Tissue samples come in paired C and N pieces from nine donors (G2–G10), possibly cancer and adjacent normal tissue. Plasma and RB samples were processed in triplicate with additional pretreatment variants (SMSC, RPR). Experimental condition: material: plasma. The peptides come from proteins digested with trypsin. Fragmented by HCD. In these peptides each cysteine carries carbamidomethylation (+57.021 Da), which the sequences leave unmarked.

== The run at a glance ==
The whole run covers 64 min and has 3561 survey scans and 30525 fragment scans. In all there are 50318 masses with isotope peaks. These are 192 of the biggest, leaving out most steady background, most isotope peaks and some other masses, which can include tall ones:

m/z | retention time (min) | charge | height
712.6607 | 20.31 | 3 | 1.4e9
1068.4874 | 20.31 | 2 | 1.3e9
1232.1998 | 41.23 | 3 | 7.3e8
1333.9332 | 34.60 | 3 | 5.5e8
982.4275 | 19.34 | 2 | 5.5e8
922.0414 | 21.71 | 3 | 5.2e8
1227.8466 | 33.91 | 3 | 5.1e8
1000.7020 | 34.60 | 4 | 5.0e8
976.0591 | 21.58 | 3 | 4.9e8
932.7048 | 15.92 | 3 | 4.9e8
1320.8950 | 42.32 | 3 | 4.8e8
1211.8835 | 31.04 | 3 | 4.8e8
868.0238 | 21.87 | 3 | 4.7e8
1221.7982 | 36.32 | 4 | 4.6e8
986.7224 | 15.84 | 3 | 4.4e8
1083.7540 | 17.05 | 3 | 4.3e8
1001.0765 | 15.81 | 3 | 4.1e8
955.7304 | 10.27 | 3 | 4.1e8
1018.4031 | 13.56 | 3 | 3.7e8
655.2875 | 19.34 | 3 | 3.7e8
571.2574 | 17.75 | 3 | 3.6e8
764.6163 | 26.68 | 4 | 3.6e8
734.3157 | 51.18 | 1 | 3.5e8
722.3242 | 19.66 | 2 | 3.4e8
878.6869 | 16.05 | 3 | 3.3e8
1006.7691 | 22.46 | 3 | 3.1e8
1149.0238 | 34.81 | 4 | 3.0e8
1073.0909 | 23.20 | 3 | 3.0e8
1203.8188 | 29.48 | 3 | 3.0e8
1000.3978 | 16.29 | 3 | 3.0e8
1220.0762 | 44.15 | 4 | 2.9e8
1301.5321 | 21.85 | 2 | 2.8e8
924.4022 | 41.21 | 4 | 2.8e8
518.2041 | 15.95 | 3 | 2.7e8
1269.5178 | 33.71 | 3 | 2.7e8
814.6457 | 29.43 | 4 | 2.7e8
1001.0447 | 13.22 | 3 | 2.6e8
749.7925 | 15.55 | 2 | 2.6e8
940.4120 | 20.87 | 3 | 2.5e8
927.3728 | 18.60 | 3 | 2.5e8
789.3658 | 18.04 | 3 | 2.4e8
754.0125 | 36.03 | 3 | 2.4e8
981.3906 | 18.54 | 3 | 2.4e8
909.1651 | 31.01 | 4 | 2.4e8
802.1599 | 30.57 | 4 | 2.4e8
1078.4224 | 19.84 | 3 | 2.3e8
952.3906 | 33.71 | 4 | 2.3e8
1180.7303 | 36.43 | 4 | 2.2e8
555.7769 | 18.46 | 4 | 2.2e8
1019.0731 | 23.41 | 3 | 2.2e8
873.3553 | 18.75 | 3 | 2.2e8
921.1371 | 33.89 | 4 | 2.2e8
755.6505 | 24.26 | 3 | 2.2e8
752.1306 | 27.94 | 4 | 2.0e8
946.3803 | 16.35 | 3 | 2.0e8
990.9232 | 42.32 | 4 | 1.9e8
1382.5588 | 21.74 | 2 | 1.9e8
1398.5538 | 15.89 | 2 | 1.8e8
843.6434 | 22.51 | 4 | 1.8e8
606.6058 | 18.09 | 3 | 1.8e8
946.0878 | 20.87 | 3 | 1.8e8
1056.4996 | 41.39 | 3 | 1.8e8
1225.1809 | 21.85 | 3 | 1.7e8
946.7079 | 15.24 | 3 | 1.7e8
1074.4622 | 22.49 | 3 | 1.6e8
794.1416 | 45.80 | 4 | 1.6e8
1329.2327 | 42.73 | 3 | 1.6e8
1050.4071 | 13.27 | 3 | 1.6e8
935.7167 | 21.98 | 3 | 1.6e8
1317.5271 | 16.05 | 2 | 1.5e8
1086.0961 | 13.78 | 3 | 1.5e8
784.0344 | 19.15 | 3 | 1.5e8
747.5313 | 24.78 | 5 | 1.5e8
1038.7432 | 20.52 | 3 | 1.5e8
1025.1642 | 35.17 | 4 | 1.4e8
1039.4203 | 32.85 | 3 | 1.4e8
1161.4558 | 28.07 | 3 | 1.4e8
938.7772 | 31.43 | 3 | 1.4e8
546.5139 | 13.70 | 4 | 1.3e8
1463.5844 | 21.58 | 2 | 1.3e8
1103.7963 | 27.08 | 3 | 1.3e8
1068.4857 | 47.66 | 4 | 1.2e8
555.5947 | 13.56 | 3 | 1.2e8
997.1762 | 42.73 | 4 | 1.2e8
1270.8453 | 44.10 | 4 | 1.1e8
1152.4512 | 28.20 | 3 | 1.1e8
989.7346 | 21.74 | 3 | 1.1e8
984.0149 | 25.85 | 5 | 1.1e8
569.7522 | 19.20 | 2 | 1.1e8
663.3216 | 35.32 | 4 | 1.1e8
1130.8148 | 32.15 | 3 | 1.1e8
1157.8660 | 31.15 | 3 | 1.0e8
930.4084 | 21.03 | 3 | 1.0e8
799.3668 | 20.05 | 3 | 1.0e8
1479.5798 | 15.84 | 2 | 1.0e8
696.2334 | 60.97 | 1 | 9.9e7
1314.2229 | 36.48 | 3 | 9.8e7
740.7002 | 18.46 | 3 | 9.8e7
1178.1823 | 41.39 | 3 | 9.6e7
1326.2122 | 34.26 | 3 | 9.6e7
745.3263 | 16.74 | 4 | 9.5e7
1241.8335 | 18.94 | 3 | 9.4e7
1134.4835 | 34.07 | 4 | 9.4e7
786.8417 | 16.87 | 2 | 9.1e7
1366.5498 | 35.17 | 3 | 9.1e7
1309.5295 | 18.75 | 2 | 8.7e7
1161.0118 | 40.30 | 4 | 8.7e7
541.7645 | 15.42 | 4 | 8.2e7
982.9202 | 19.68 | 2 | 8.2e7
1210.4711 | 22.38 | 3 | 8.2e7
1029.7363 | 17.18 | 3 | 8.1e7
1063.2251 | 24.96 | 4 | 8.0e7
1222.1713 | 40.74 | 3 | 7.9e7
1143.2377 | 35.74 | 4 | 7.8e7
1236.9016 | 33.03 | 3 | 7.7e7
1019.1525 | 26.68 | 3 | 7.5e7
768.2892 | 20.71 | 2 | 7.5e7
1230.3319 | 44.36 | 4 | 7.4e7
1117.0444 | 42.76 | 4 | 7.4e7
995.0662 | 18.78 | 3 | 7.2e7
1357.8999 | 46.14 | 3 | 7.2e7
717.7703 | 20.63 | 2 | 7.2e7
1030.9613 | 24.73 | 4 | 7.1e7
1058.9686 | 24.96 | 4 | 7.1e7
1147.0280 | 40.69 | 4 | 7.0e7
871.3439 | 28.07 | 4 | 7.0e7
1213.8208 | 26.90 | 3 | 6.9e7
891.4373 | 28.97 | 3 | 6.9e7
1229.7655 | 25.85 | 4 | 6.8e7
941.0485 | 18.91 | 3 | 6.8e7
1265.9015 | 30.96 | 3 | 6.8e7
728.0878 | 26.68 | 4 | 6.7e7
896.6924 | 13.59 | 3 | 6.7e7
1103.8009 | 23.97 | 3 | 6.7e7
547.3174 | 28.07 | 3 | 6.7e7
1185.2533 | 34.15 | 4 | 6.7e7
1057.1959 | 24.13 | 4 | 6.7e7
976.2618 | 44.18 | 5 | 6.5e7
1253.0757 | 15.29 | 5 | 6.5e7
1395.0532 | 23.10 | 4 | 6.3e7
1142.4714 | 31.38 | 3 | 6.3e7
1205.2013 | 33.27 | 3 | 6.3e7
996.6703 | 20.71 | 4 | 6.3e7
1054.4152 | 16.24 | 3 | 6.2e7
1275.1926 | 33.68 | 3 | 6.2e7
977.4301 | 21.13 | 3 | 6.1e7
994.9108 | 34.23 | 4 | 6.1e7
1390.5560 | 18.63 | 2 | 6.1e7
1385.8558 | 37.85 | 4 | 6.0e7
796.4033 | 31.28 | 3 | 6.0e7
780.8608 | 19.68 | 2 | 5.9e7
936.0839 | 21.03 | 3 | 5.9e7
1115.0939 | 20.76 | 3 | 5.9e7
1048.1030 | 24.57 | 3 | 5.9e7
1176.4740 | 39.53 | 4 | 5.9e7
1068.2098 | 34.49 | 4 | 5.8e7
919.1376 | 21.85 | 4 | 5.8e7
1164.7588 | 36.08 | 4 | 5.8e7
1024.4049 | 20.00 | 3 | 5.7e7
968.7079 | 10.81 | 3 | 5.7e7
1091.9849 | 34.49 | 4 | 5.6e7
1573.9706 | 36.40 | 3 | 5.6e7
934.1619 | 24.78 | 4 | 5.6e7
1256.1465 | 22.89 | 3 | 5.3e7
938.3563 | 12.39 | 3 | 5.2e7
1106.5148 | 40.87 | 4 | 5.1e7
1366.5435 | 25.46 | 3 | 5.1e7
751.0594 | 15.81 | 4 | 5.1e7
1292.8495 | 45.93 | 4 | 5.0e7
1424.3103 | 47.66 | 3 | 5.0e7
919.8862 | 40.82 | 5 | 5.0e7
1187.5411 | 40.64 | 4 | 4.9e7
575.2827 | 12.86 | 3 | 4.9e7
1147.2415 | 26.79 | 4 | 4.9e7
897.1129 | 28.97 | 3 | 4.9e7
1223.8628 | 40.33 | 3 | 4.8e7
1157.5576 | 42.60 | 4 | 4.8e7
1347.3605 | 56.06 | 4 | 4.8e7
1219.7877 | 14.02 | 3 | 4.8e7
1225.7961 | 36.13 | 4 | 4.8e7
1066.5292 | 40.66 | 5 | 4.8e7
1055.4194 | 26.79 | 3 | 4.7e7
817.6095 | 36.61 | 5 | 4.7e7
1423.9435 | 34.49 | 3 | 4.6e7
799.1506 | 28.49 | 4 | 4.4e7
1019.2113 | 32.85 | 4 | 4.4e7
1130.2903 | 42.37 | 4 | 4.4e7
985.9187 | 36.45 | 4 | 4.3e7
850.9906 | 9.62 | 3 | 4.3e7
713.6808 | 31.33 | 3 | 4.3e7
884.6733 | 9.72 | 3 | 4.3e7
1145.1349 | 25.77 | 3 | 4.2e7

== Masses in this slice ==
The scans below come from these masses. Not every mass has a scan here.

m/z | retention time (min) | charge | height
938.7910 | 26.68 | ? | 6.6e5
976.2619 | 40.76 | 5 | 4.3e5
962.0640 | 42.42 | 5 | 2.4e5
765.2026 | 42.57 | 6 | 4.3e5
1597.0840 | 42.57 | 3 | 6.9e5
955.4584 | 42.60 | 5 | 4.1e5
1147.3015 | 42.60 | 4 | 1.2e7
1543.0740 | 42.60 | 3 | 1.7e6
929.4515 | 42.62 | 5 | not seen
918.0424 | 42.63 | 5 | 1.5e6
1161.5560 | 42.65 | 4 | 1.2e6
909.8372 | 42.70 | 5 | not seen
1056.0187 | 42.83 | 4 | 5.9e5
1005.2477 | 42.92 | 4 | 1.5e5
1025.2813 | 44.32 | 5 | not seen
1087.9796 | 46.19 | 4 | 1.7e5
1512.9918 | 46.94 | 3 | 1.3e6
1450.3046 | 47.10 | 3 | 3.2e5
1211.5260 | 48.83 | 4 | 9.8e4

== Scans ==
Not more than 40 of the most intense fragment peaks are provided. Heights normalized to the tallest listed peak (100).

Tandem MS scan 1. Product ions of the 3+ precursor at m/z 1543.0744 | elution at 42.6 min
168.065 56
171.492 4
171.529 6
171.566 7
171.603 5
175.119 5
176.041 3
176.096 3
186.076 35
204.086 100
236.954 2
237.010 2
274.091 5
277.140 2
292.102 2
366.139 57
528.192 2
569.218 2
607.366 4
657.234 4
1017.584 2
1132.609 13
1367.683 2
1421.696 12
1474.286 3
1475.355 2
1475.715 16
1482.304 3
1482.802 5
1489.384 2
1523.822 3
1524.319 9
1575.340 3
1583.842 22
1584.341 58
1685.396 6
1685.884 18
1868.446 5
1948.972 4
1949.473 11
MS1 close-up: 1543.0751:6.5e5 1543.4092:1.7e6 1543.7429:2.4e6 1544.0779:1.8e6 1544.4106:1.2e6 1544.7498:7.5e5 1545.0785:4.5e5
Peptide call: no confident match

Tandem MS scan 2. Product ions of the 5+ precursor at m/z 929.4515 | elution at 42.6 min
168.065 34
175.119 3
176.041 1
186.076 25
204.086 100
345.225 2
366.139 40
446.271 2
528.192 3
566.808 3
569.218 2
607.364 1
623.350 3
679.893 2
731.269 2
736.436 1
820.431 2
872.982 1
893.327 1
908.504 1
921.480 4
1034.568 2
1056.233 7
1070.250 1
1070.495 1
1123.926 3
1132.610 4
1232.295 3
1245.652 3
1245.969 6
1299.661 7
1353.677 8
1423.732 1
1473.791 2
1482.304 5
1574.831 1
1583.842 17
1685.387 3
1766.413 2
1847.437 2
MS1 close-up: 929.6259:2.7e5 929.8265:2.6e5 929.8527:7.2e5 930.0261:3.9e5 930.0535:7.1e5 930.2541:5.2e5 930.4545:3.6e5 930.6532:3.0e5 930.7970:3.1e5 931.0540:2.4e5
Peptide call: LSLHRPALEDLLLGSEANLTCTLTGLR, glycosylated (about 1679 Da of glycan, composition uncertain), taking the precursor as the M+1 isotope peak
Assignment confidence: probable, 90%
Also possible: none close
Matched peaks: 204.09: HexNAc; 366.14: HexHexNAc; 168.07: HexNAc-2H2O; 186.08: HexNAc-H2O; 1583.84: Y1++; 1056.23: Y1+++; 1482.30: Y0++; 1132.61: b(10); 921.48: y(8); 566.81: b(10)++; 1685.39: Y2++; 623.35: b(11)++; 1123.93: Y2+++; 528.19: Hex2HexNAc; 175.12: y(1); 679.89: b(12)++; 820.43: y(7); 1766.41: Y3++; 1847.44: Y4++; 446.27: y(4); 345.23: y(3); 1034.57: y(9); 736.44: b(13)++; 607.36: b(5); 908.50: b(17)++; 872.98: b(16)++

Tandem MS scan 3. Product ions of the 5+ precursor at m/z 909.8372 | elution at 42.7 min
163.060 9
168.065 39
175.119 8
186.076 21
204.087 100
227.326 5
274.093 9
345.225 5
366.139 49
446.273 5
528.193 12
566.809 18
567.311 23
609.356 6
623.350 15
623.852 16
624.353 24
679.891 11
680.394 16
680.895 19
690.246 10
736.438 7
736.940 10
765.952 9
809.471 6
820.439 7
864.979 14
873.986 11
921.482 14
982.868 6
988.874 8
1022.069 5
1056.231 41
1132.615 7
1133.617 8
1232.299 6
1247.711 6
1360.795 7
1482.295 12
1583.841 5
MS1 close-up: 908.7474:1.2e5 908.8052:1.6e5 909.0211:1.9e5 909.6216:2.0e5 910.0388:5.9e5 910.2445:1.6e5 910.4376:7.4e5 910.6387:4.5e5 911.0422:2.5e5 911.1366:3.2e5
Peptide call: LSLHRPALEDLLLGSEAN[Glycan:HexNAc3Hex6]LTCTLTGLR
Assignment confidence: probable, 90%
Also possible: none close
Matched peaks: 204.09: HexNAc; 366.14: HexHexNAc; 1056.23: Y1+++; 168.07: HexNAc-2H2O; 624.35: b(11)++ 13C2; 567.31: b(10)++ 13C; 186.08: HexNAc-H2O; 680.90: b(12)++ 13C2; 566.81: b(10)++; 623.85: b(11)++ 13C; 680.39: b(12)++ 13C; 623.35: b(11)++; 921.48: y(8); 1482.30: Y0++; 528.19: Hex2HexNAc; 679.89: b(12)++; 736.94: b(13)++ 13C; 1133.62: b(10) 13C; 175.12: y(1); 736.44: b(13)++; 1132.62: b(10); 820.44: y(7); 345.23: y(3); 446.27: y(4); 1583.84: Y1++; 1022.07: b(19)++

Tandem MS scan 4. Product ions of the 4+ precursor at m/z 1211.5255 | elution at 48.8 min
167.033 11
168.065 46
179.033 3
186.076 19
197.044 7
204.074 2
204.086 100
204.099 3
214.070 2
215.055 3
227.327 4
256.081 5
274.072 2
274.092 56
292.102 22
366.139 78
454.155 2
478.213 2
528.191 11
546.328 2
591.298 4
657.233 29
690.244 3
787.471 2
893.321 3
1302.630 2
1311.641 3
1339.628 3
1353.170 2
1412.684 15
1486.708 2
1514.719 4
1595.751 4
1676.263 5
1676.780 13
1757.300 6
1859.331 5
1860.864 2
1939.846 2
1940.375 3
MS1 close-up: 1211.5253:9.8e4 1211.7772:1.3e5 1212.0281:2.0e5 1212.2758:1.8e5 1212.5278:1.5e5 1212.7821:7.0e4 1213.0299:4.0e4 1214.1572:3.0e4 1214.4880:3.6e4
Peptide call: unidentified

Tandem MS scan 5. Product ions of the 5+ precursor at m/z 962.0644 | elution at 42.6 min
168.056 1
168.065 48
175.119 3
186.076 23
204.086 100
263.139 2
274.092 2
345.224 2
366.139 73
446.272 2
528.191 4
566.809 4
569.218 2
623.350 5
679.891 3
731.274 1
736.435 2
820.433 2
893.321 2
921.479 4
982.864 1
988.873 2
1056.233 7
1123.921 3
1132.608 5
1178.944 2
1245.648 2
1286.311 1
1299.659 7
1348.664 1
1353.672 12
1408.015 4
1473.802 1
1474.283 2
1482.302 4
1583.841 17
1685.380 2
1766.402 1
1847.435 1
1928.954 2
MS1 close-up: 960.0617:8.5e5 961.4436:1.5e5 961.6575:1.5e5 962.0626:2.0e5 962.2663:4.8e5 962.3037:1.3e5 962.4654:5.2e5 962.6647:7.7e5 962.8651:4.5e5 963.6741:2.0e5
Peptide call: LSLHRPALEDLLLGSEANLTCTLTGLR, glycosylated (about 1841 Da of glycan, composition uncertain), taking the precursor as the M+2 isotope peak
Assignment confidence: probable, 90%
Also possible: none close
Matched peaks: 204.09: HexNAc; 366.14: HexHexNAc; 168.07: HexNAc-2H2O; 186.08: HexNAc-H2O; 1583.84: Y1++; 1056.23: Y1+++; 623.35: b(11)++; 1132.61: b(10); 921.48: y(8); 1482.30: Y0++; 566.81: b(10)++; 528.19: Hex2HexNAc; 175.12: y(1); 679.89: b(12)++; 1123.92: Y2+++; 1685.38: Y2++; 274.09: NeuAc-H2O; 736.44: b(13)++; 820.43: y(7); 345.22: y(3); 446.27: y(4); 1766.40: Y3++; 1847.44: Y4++

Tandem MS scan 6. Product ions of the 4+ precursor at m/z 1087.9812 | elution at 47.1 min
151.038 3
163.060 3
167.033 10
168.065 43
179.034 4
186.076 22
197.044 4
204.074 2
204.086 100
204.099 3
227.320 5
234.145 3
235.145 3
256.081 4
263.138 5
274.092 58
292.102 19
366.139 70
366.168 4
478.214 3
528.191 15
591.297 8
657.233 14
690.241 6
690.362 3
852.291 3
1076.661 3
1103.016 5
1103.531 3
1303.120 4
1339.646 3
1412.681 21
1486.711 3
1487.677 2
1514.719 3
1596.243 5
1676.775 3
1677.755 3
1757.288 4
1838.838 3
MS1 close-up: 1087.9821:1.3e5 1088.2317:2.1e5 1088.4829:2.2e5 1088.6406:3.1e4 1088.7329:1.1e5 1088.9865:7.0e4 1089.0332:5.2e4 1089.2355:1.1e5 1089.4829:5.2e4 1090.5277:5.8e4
Peptide call: VYLQGLIDCYLFGNSSTVLEDSK, glycosylated (about 1728 Da of glycan, composition uncertain)
Assignment confidence: probable, 90%
Also possible: none close
Matched peaks: 204.09: HexNAc; 366.14: HexHexNAc; 168.07: HexNAc-2H2O; 186.08: HexNAc-H2O; 1412.68: Y1++; 528.19: Hex2HexNAc; 591.30: y(5); 263.14: b(2); 1757.29: Y5++; 234.15: y(2); 235.15: a(2); 690.36: y(6); 478.21: y(4)

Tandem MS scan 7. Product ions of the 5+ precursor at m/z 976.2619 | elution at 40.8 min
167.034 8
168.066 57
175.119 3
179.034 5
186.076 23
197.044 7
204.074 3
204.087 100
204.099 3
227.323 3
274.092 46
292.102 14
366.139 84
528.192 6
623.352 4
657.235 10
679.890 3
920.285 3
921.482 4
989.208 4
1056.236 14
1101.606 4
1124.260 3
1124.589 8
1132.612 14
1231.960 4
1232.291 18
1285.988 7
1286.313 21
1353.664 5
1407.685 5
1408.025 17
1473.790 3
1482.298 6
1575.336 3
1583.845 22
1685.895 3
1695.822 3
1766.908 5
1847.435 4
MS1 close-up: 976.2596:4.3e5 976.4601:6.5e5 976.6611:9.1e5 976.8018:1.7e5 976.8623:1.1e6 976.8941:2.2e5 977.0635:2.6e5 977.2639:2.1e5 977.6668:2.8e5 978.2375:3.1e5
Peptide call: unassigned

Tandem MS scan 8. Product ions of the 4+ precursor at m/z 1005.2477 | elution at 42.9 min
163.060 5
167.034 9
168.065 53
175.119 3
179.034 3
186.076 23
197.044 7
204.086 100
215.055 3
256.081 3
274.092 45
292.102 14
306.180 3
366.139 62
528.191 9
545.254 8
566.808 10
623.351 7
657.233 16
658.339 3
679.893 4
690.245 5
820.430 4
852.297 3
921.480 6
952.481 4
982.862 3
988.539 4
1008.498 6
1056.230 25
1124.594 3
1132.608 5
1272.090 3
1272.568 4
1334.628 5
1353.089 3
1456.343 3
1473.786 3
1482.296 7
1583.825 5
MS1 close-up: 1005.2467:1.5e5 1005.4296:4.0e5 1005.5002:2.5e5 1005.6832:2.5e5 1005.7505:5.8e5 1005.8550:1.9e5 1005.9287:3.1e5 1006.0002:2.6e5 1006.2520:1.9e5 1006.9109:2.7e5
Peptide call: LSLHRPALEDLLLGSEANLTCTLTGLR with an N-glycan of about 1054 Da, composition not settled
Assignment confidence: probable, 90%
Also possible: none close
Matched peaks: 204.09: HexNAc; 366.14: HexHexNAc; 168.07: HexNAc-2H2O; 1056.23: Y1+++; 186.08: HexNAc-H2O; 566.81: b(10)++; 528.19: Hex2HexNAc; 1482.30: Y0++; 623.35: b(11)++; 921.48: y(8); 1132.61: b(10); 679.89: b(12)++; 820.43: y(7); 988.54: Y0+++; 175.12: y(1)

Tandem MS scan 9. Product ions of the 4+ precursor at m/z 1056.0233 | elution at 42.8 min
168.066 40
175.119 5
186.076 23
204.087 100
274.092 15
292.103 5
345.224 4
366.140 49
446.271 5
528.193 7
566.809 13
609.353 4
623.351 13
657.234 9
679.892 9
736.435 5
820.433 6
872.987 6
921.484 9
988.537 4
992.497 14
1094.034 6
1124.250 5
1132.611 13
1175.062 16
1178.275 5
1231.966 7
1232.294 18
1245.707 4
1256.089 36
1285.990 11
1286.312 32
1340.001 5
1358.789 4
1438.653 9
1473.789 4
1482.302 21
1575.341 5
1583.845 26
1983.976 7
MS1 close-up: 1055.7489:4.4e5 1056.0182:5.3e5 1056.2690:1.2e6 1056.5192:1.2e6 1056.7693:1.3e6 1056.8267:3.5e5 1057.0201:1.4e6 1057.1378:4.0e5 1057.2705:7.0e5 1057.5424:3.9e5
Peptide call: LSLHRPALEDLLLGSEANLTCTLTGLR plus an N-glycan near 1257 Da; its composition is open
Assignment confidence: probable, 90%
Also possible: none close
Matched peaks: 204.09: HexNAc; 366.14: HexHexNAc; 168.07: HexNAc-2H2O; 1583.85: Y1++; 186.08: HexNAc-H2O; 1482.30: Y0++; 1232.29: Y4+++ 13C; 623.35: b(11)++; 1132.61: b(10); 566.81: b(10)++; 1285.99: Y5+++; 921.48: y(8); 679.89: b(12)++; 1231.97: Y4+++; 528.19: Hex2HexNAc; 820.43: y(7); 872.99: b(16)++; 736.44: b(13)++; 175.12: y(1); 446.27: y(4); 345.22: y(3); 988.54: Y0+++; 1358.79: b(12); 1245.71: b(11)

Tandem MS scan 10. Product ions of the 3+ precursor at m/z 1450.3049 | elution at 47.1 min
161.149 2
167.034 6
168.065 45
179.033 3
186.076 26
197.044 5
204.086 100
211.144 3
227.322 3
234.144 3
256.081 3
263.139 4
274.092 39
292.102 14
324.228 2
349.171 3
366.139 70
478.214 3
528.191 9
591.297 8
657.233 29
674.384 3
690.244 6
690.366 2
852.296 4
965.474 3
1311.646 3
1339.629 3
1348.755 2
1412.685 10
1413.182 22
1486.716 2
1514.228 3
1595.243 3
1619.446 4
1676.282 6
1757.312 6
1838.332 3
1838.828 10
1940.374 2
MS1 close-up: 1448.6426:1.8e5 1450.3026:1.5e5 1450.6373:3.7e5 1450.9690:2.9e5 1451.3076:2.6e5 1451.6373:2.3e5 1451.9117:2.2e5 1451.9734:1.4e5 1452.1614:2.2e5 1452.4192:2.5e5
Peptide call: VYLQGLIDCYLFGNSSTVLEDSK, glycosylated (about 1728 Da of glycan, composition uncertain)
Assignment confidence: probable, 90%
Also possible: none close
Matched peaks: 204.09: HexNAc; 366.14: HexHexNAc; 168.07: HexNAc-2H2O; 186.08: HexNAc-H2O; 1413.18: Y1++ 13C; 1412.69: Y1++; 528.19: Hex2HexNAc; 591.30: y(5); 1676.28: Y4++; 1757.31: Y5++; 263.14: b(2); 234.14: y(2); 478.21: y(4); 349.17: y(3); 674.38: b(6); 1595.24: Y3++; 1514.23: Y2++; 965.47: y(9); 690.37: y(6)

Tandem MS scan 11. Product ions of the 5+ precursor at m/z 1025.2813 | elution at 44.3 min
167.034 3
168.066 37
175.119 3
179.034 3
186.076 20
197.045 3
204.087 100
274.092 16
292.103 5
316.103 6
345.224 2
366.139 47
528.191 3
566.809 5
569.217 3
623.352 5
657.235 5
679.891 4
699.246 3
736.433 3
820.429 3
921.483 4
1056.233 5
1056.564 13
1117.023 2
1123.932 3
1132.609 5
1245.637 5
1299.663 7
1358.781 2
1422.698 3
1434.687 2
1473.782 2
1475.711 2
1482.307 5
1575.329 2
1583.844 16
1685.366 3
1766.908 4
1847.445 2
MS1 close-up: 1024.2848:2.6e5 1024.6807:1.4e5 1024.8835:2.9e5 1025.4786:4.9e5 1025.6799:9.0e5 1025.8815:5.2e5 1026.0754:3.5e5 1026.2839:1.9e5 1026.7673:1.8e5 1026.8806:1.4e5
Peptide call: LSLHRPALEDLLLGSEAN[Glycan:HexNAc6Hex4NeuAc1]LTCTLTGLR at M+1
Assignment confidence: probable, 90%
Also possible: none close
Matched peaks: 204.09: HexNAc; 366.14: HexHexNAc; 168.07: HexNAc-2H2O; 186.08: HexNAc-H2O; 1583.84: Y1++; 274.09: NeuAc-H2O; 1056.56: Y1+++ 13C; 1056.23: Y1+++; 292.10: NeuAc; 623.35: b(11)++; 1132.61: b(10); 657.24: HexHexNAcNeuAc; 1482.31: Y0++; 566.81: b(10)++; 921.48: y(8); 679.89: b(12)++; 528.19: Hex2HexNAc; 1685.37: Y2++; 820.43: y(7); 1123.93: Y2+++; 175.12: y(1); 736.43: b(13)++; 345.22: y(3); 1475.71: y(14)-NH3; 1358.78: b(12); 1847.45: Y4++

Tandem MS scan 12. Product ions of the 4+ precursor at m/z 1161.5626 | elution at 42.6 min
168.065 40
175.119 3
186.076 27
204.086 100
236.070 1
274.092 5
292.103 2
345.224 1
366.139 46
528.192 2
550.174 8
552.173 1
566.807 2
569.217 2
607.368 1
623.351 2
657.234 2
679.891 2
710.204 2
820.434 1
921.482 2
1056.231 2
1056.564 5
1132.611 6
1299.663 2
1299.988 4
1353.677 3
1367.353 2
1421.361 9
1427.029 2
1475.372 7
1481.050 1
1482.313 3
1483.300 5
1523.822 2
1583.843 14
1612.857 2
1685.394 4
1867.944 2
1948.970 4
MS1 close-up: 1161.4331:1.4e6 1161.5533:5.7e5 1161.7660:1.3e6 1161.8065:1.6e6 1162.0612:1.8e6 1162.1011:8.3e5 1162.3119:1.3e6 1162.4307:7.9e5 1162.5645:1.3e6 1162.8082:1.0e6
Peptide call: LSLHRPALEDLLLGSEANLTCTLTGLR, glycosylated (about 1679 Da of glycan, composition uncertain), taking the precursor as the M+1 isotope peak
Assignment confidence: probable, 90%
Also possible: none close
Matched peaks: 204.09: HexNAc; 366.14: HexHexNAc; 168.07: HexNAc-2H2O; 186.08: HexNAc-H2O; 1583.84: Y1++; 1132.61: b(10); 1056.56: Y1+++ 13C; 274.09: NeuAc-H2O; 1685.39: Y2++; 175.12: y(1); 1482.31: Y0++; 1056.23: Y1+++; 528.19: Hex2HexNAc; 657.23: HexHexNAcNeuAc; 921.48: y(8); 566.81: b(10)++; 623.35: b(11)++; 679.89: b(12)++; 292.10: NeuAc; 607.37: b(5); 345.22: y(3); 820.43: y(7)

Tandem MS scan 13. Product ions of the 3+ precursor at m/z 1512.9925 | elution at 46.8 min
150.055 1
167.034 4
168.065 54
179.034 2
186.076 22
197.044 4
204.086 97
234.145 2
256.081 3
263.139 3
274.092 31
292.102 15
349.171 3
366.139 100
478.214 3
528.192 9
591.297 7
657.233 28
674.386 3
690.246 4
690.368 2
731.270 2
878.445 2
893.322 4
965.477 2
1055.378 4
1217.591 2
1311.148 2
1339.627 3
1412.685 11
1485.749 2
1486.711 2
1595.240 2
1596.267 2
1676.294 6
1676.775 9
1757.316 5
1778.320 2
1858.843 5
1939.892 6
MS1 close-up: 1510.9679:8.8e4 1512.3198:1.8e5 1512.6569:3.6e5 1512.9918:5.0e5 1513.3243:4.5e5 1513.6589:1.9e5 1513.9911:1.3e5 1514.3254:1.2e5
Peptide call: VYLQGLIDCYLFGN[Glycan:HexNAc4Hex5NeuAc1]SSTVLEDSK at M+2
Assignment confidence: probable, 90%
Also possible: none close
Matched peaks: 366.14: HexHexNAc; 204.09: HexNAc; 168.07: HexNAc-2H2O; 274.09: NeuAc-H2O; 657.23: HexHexNAcNeuAc; 186.08: HexNAc-H2O; 292.10: NeuAc; 1412.69: Y1++; 528.19: Hex2HexNAc; 591.30: y(5); 478.21: y(4); 263.14: b(2); 674.39: b(6); 349.17: y(3); 1595.24: Y3++; 234.15: y(2); 1311.15: Y0++; 690.37: y(6); 965.48: y(9); 878.45: y(8); 1485.75: b(12)

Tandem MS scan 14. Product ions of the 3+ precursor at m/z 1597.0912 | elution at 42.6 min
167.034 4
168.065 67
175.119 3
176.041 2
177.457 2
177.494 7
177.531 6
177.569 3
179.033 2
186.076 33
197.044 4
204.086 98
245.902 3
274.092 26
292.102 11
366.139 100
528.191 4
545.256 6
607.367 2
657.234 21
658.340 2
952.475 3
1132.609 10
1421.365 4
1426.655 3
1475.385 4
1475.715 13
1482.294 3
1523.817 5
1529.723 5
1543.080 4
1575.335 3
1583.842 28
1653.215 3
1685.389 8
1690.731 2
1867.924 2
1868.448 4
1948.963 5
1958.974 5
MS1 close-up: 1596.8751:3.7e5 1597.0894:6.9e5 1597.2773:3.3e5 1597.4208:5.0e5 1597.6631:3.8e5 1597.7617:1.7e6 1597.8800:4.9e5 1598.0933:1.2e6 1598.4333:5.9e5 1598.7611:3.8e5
Peptide call: unidentified

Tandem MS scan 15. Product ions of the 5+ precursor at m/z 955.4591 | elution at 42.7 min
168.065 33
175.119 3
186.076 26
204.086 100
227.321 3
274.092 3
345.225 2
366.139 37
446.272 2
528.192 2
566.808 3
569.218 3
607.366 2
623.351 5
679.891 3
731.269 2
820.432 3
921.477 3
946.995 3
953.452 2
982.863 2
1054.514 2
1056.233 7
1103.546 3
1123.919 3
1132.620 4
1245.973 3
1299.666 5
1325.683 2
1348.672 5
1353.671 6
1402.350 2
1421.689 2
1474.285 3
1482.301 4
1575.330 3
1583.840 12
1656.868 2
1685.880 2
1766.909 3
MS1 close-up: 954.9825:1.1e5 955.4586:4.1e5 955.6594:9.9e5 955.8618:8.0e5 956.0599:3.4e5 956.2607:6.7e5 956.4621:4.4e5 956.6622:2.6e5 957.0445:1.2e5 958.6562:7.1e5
Peptide call: LSLHRPALEDLLLGSEANLTCTLTGLR with an N-glycan of about 1810 Da, composition not settled
Assignment confidence: probable, 90%
Also possible: none close
Matched peaks: 204.09: HexNAc; 366.14: HexHexNAc; 168.07: HexNAc-2H2O; 186.08: HexNAc-H2O; 1583.84: Y1++; 1056.23: Y1+++; 1348.67: y(12); 623.35: b(11)++; 1132.62: b(10); 1482.30: Y0++; 921.48: y(8); 566.81: b(10)++; 1123.92: Y2+++; 679.89: b(12)++; 820.43: y(7); 175.12: y(1); 528.19: Hex2HexNAc; 1656.87: Y1+Fuc++; 345.23: y(3); 446.27: y(4); 1325.68: y(24)++; 607.37: b(5)

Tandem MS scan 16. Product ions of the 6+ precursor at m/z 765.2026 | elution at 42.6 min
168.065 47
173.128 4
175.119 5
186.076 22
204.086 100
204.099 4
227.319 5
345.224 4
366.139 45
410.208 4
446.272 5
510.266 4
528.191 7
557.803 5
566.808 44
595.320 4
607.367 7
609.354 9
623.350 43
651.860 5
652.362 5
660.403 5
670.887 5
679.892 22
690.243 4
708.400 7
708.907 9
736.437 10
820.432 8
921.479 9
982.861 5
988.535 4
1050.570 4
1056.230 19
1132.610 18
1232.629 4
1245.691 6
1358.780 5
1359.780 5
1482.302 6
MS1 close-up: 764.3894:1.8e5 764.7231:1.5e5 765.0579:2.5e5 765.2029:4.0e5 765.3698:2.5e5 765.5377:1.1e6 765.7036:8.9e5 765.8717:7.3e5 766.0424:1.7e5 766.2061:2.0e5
Peptide call: LSLHRPALEDLLLGSEAN[Glycan:HexNAc4Hex5]LTCTLTGLR
Assignment confidence: probable, 90%
Also possible: none close
Matched peaks: 204.09: HexNAc; 168.07: HexNAc-2H2O; 366.14: HexHexNAc; 566.81: b(10)++; 623.35: b(11)++; 679.89: b(12)++; 186.08: HexNAc-H2O; 1056.23: Y1+++; 1132.61: b(10); 736.44: b(13)++; 921.48: y(8); 820.43: y(7); 528.19: Hex2HexNAc; 607.37: b(5); 1245.69: b(11); 1482.30: Y0++; 557.80: b(10)-H2O++; 175.12: y(1); 670.89: b(12)-H2O++; 660.40: y(6); 1359.78: b(12) 13C; 1358.78: b(12); 446.27: y(4); 988.54: Y0+++; 345.22: y(3); 173.13: a(2)

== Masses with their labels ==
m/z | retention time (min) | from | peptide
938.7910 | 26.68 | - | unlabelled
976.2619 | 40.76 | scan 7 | unlabelled
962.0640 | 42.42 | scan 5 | LSLHRPALEDLLLGSEANLTCTLTGLR plus an N-glycan near 1841 Da; its composition is open, taking the precursor as the M+2 isotope peak
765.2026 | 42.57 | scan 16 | LSLHRPALEDLLLGSEAN[Glycan:HexNAc4Hex5]LTCTLTGLR
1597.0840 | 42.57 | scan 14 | unlabelled
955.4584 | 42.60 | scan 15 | LSLHRPALEDLLLGSEANLTCTLTGLR carrying about 1810 Da of N-glycan of unsettled composition
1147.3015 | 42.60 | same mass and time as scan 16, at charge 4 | LSLHRPALEDLLLGSEAN[Glycan:HexNAc4Hex5]LTCTLTGLR
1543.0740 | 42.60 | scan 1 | unlabelled
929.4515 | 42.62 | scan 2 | LSLHRPALEDLLLGSEANLTCTLTGLR with an N-glycan of about 1679 Da, composition not settled, taking the precursor as the M+1 isotope peak
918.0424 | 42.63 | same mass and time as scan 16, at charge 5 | LSLHRPALEDLLLGSEAN[Glycan:HexNAc4Hex5]LTCTLTGLR
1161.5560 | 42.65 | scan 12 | LSLHRPALEDLLLGSEANLTCTLTGLR plus an N-glycan near 1679 Da; its composition is open, taking the precursor as the M+1 isotope peak
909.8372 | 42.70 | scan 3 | LSLHRPALEDLLLGSEAN[Glycan:HexNAc3Hex6]LTCTLTGLR
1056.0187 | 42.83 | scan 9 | LSLHRPALEDLLLGSEANLTCTLTGLR, glycosylated (about 1257 Da of glycan, composition uncertain)
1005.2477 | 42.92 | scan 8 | LSLHRPALEDLLLGSEANLTCTLTGLR plus an N-glycan near 1054 Da; its composition is open
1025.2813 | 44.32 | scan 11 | LSLHRPALEDLLLGSEAN[Glycan:HexNAc6Hex4NeuAc1]LTCTLTGLR at M+1
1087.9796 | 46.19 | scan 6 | VYLQGLIDCYLFGNSSTVLEDSK, glycosylated (about 1728 Da of glycan, composition uncertain)
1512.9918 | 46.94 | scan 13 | VYLQGLIDCYLFGN[Glycan:HexNAc4Hex5NeuAc1]SSTVLEDSK at M+2
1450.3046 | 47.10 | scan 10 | VYLQGLIDCYLFGNSSTVLEDSK with an N-glycan of about 1728 Da, composition not settled
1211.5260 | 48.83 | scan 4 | unlabelled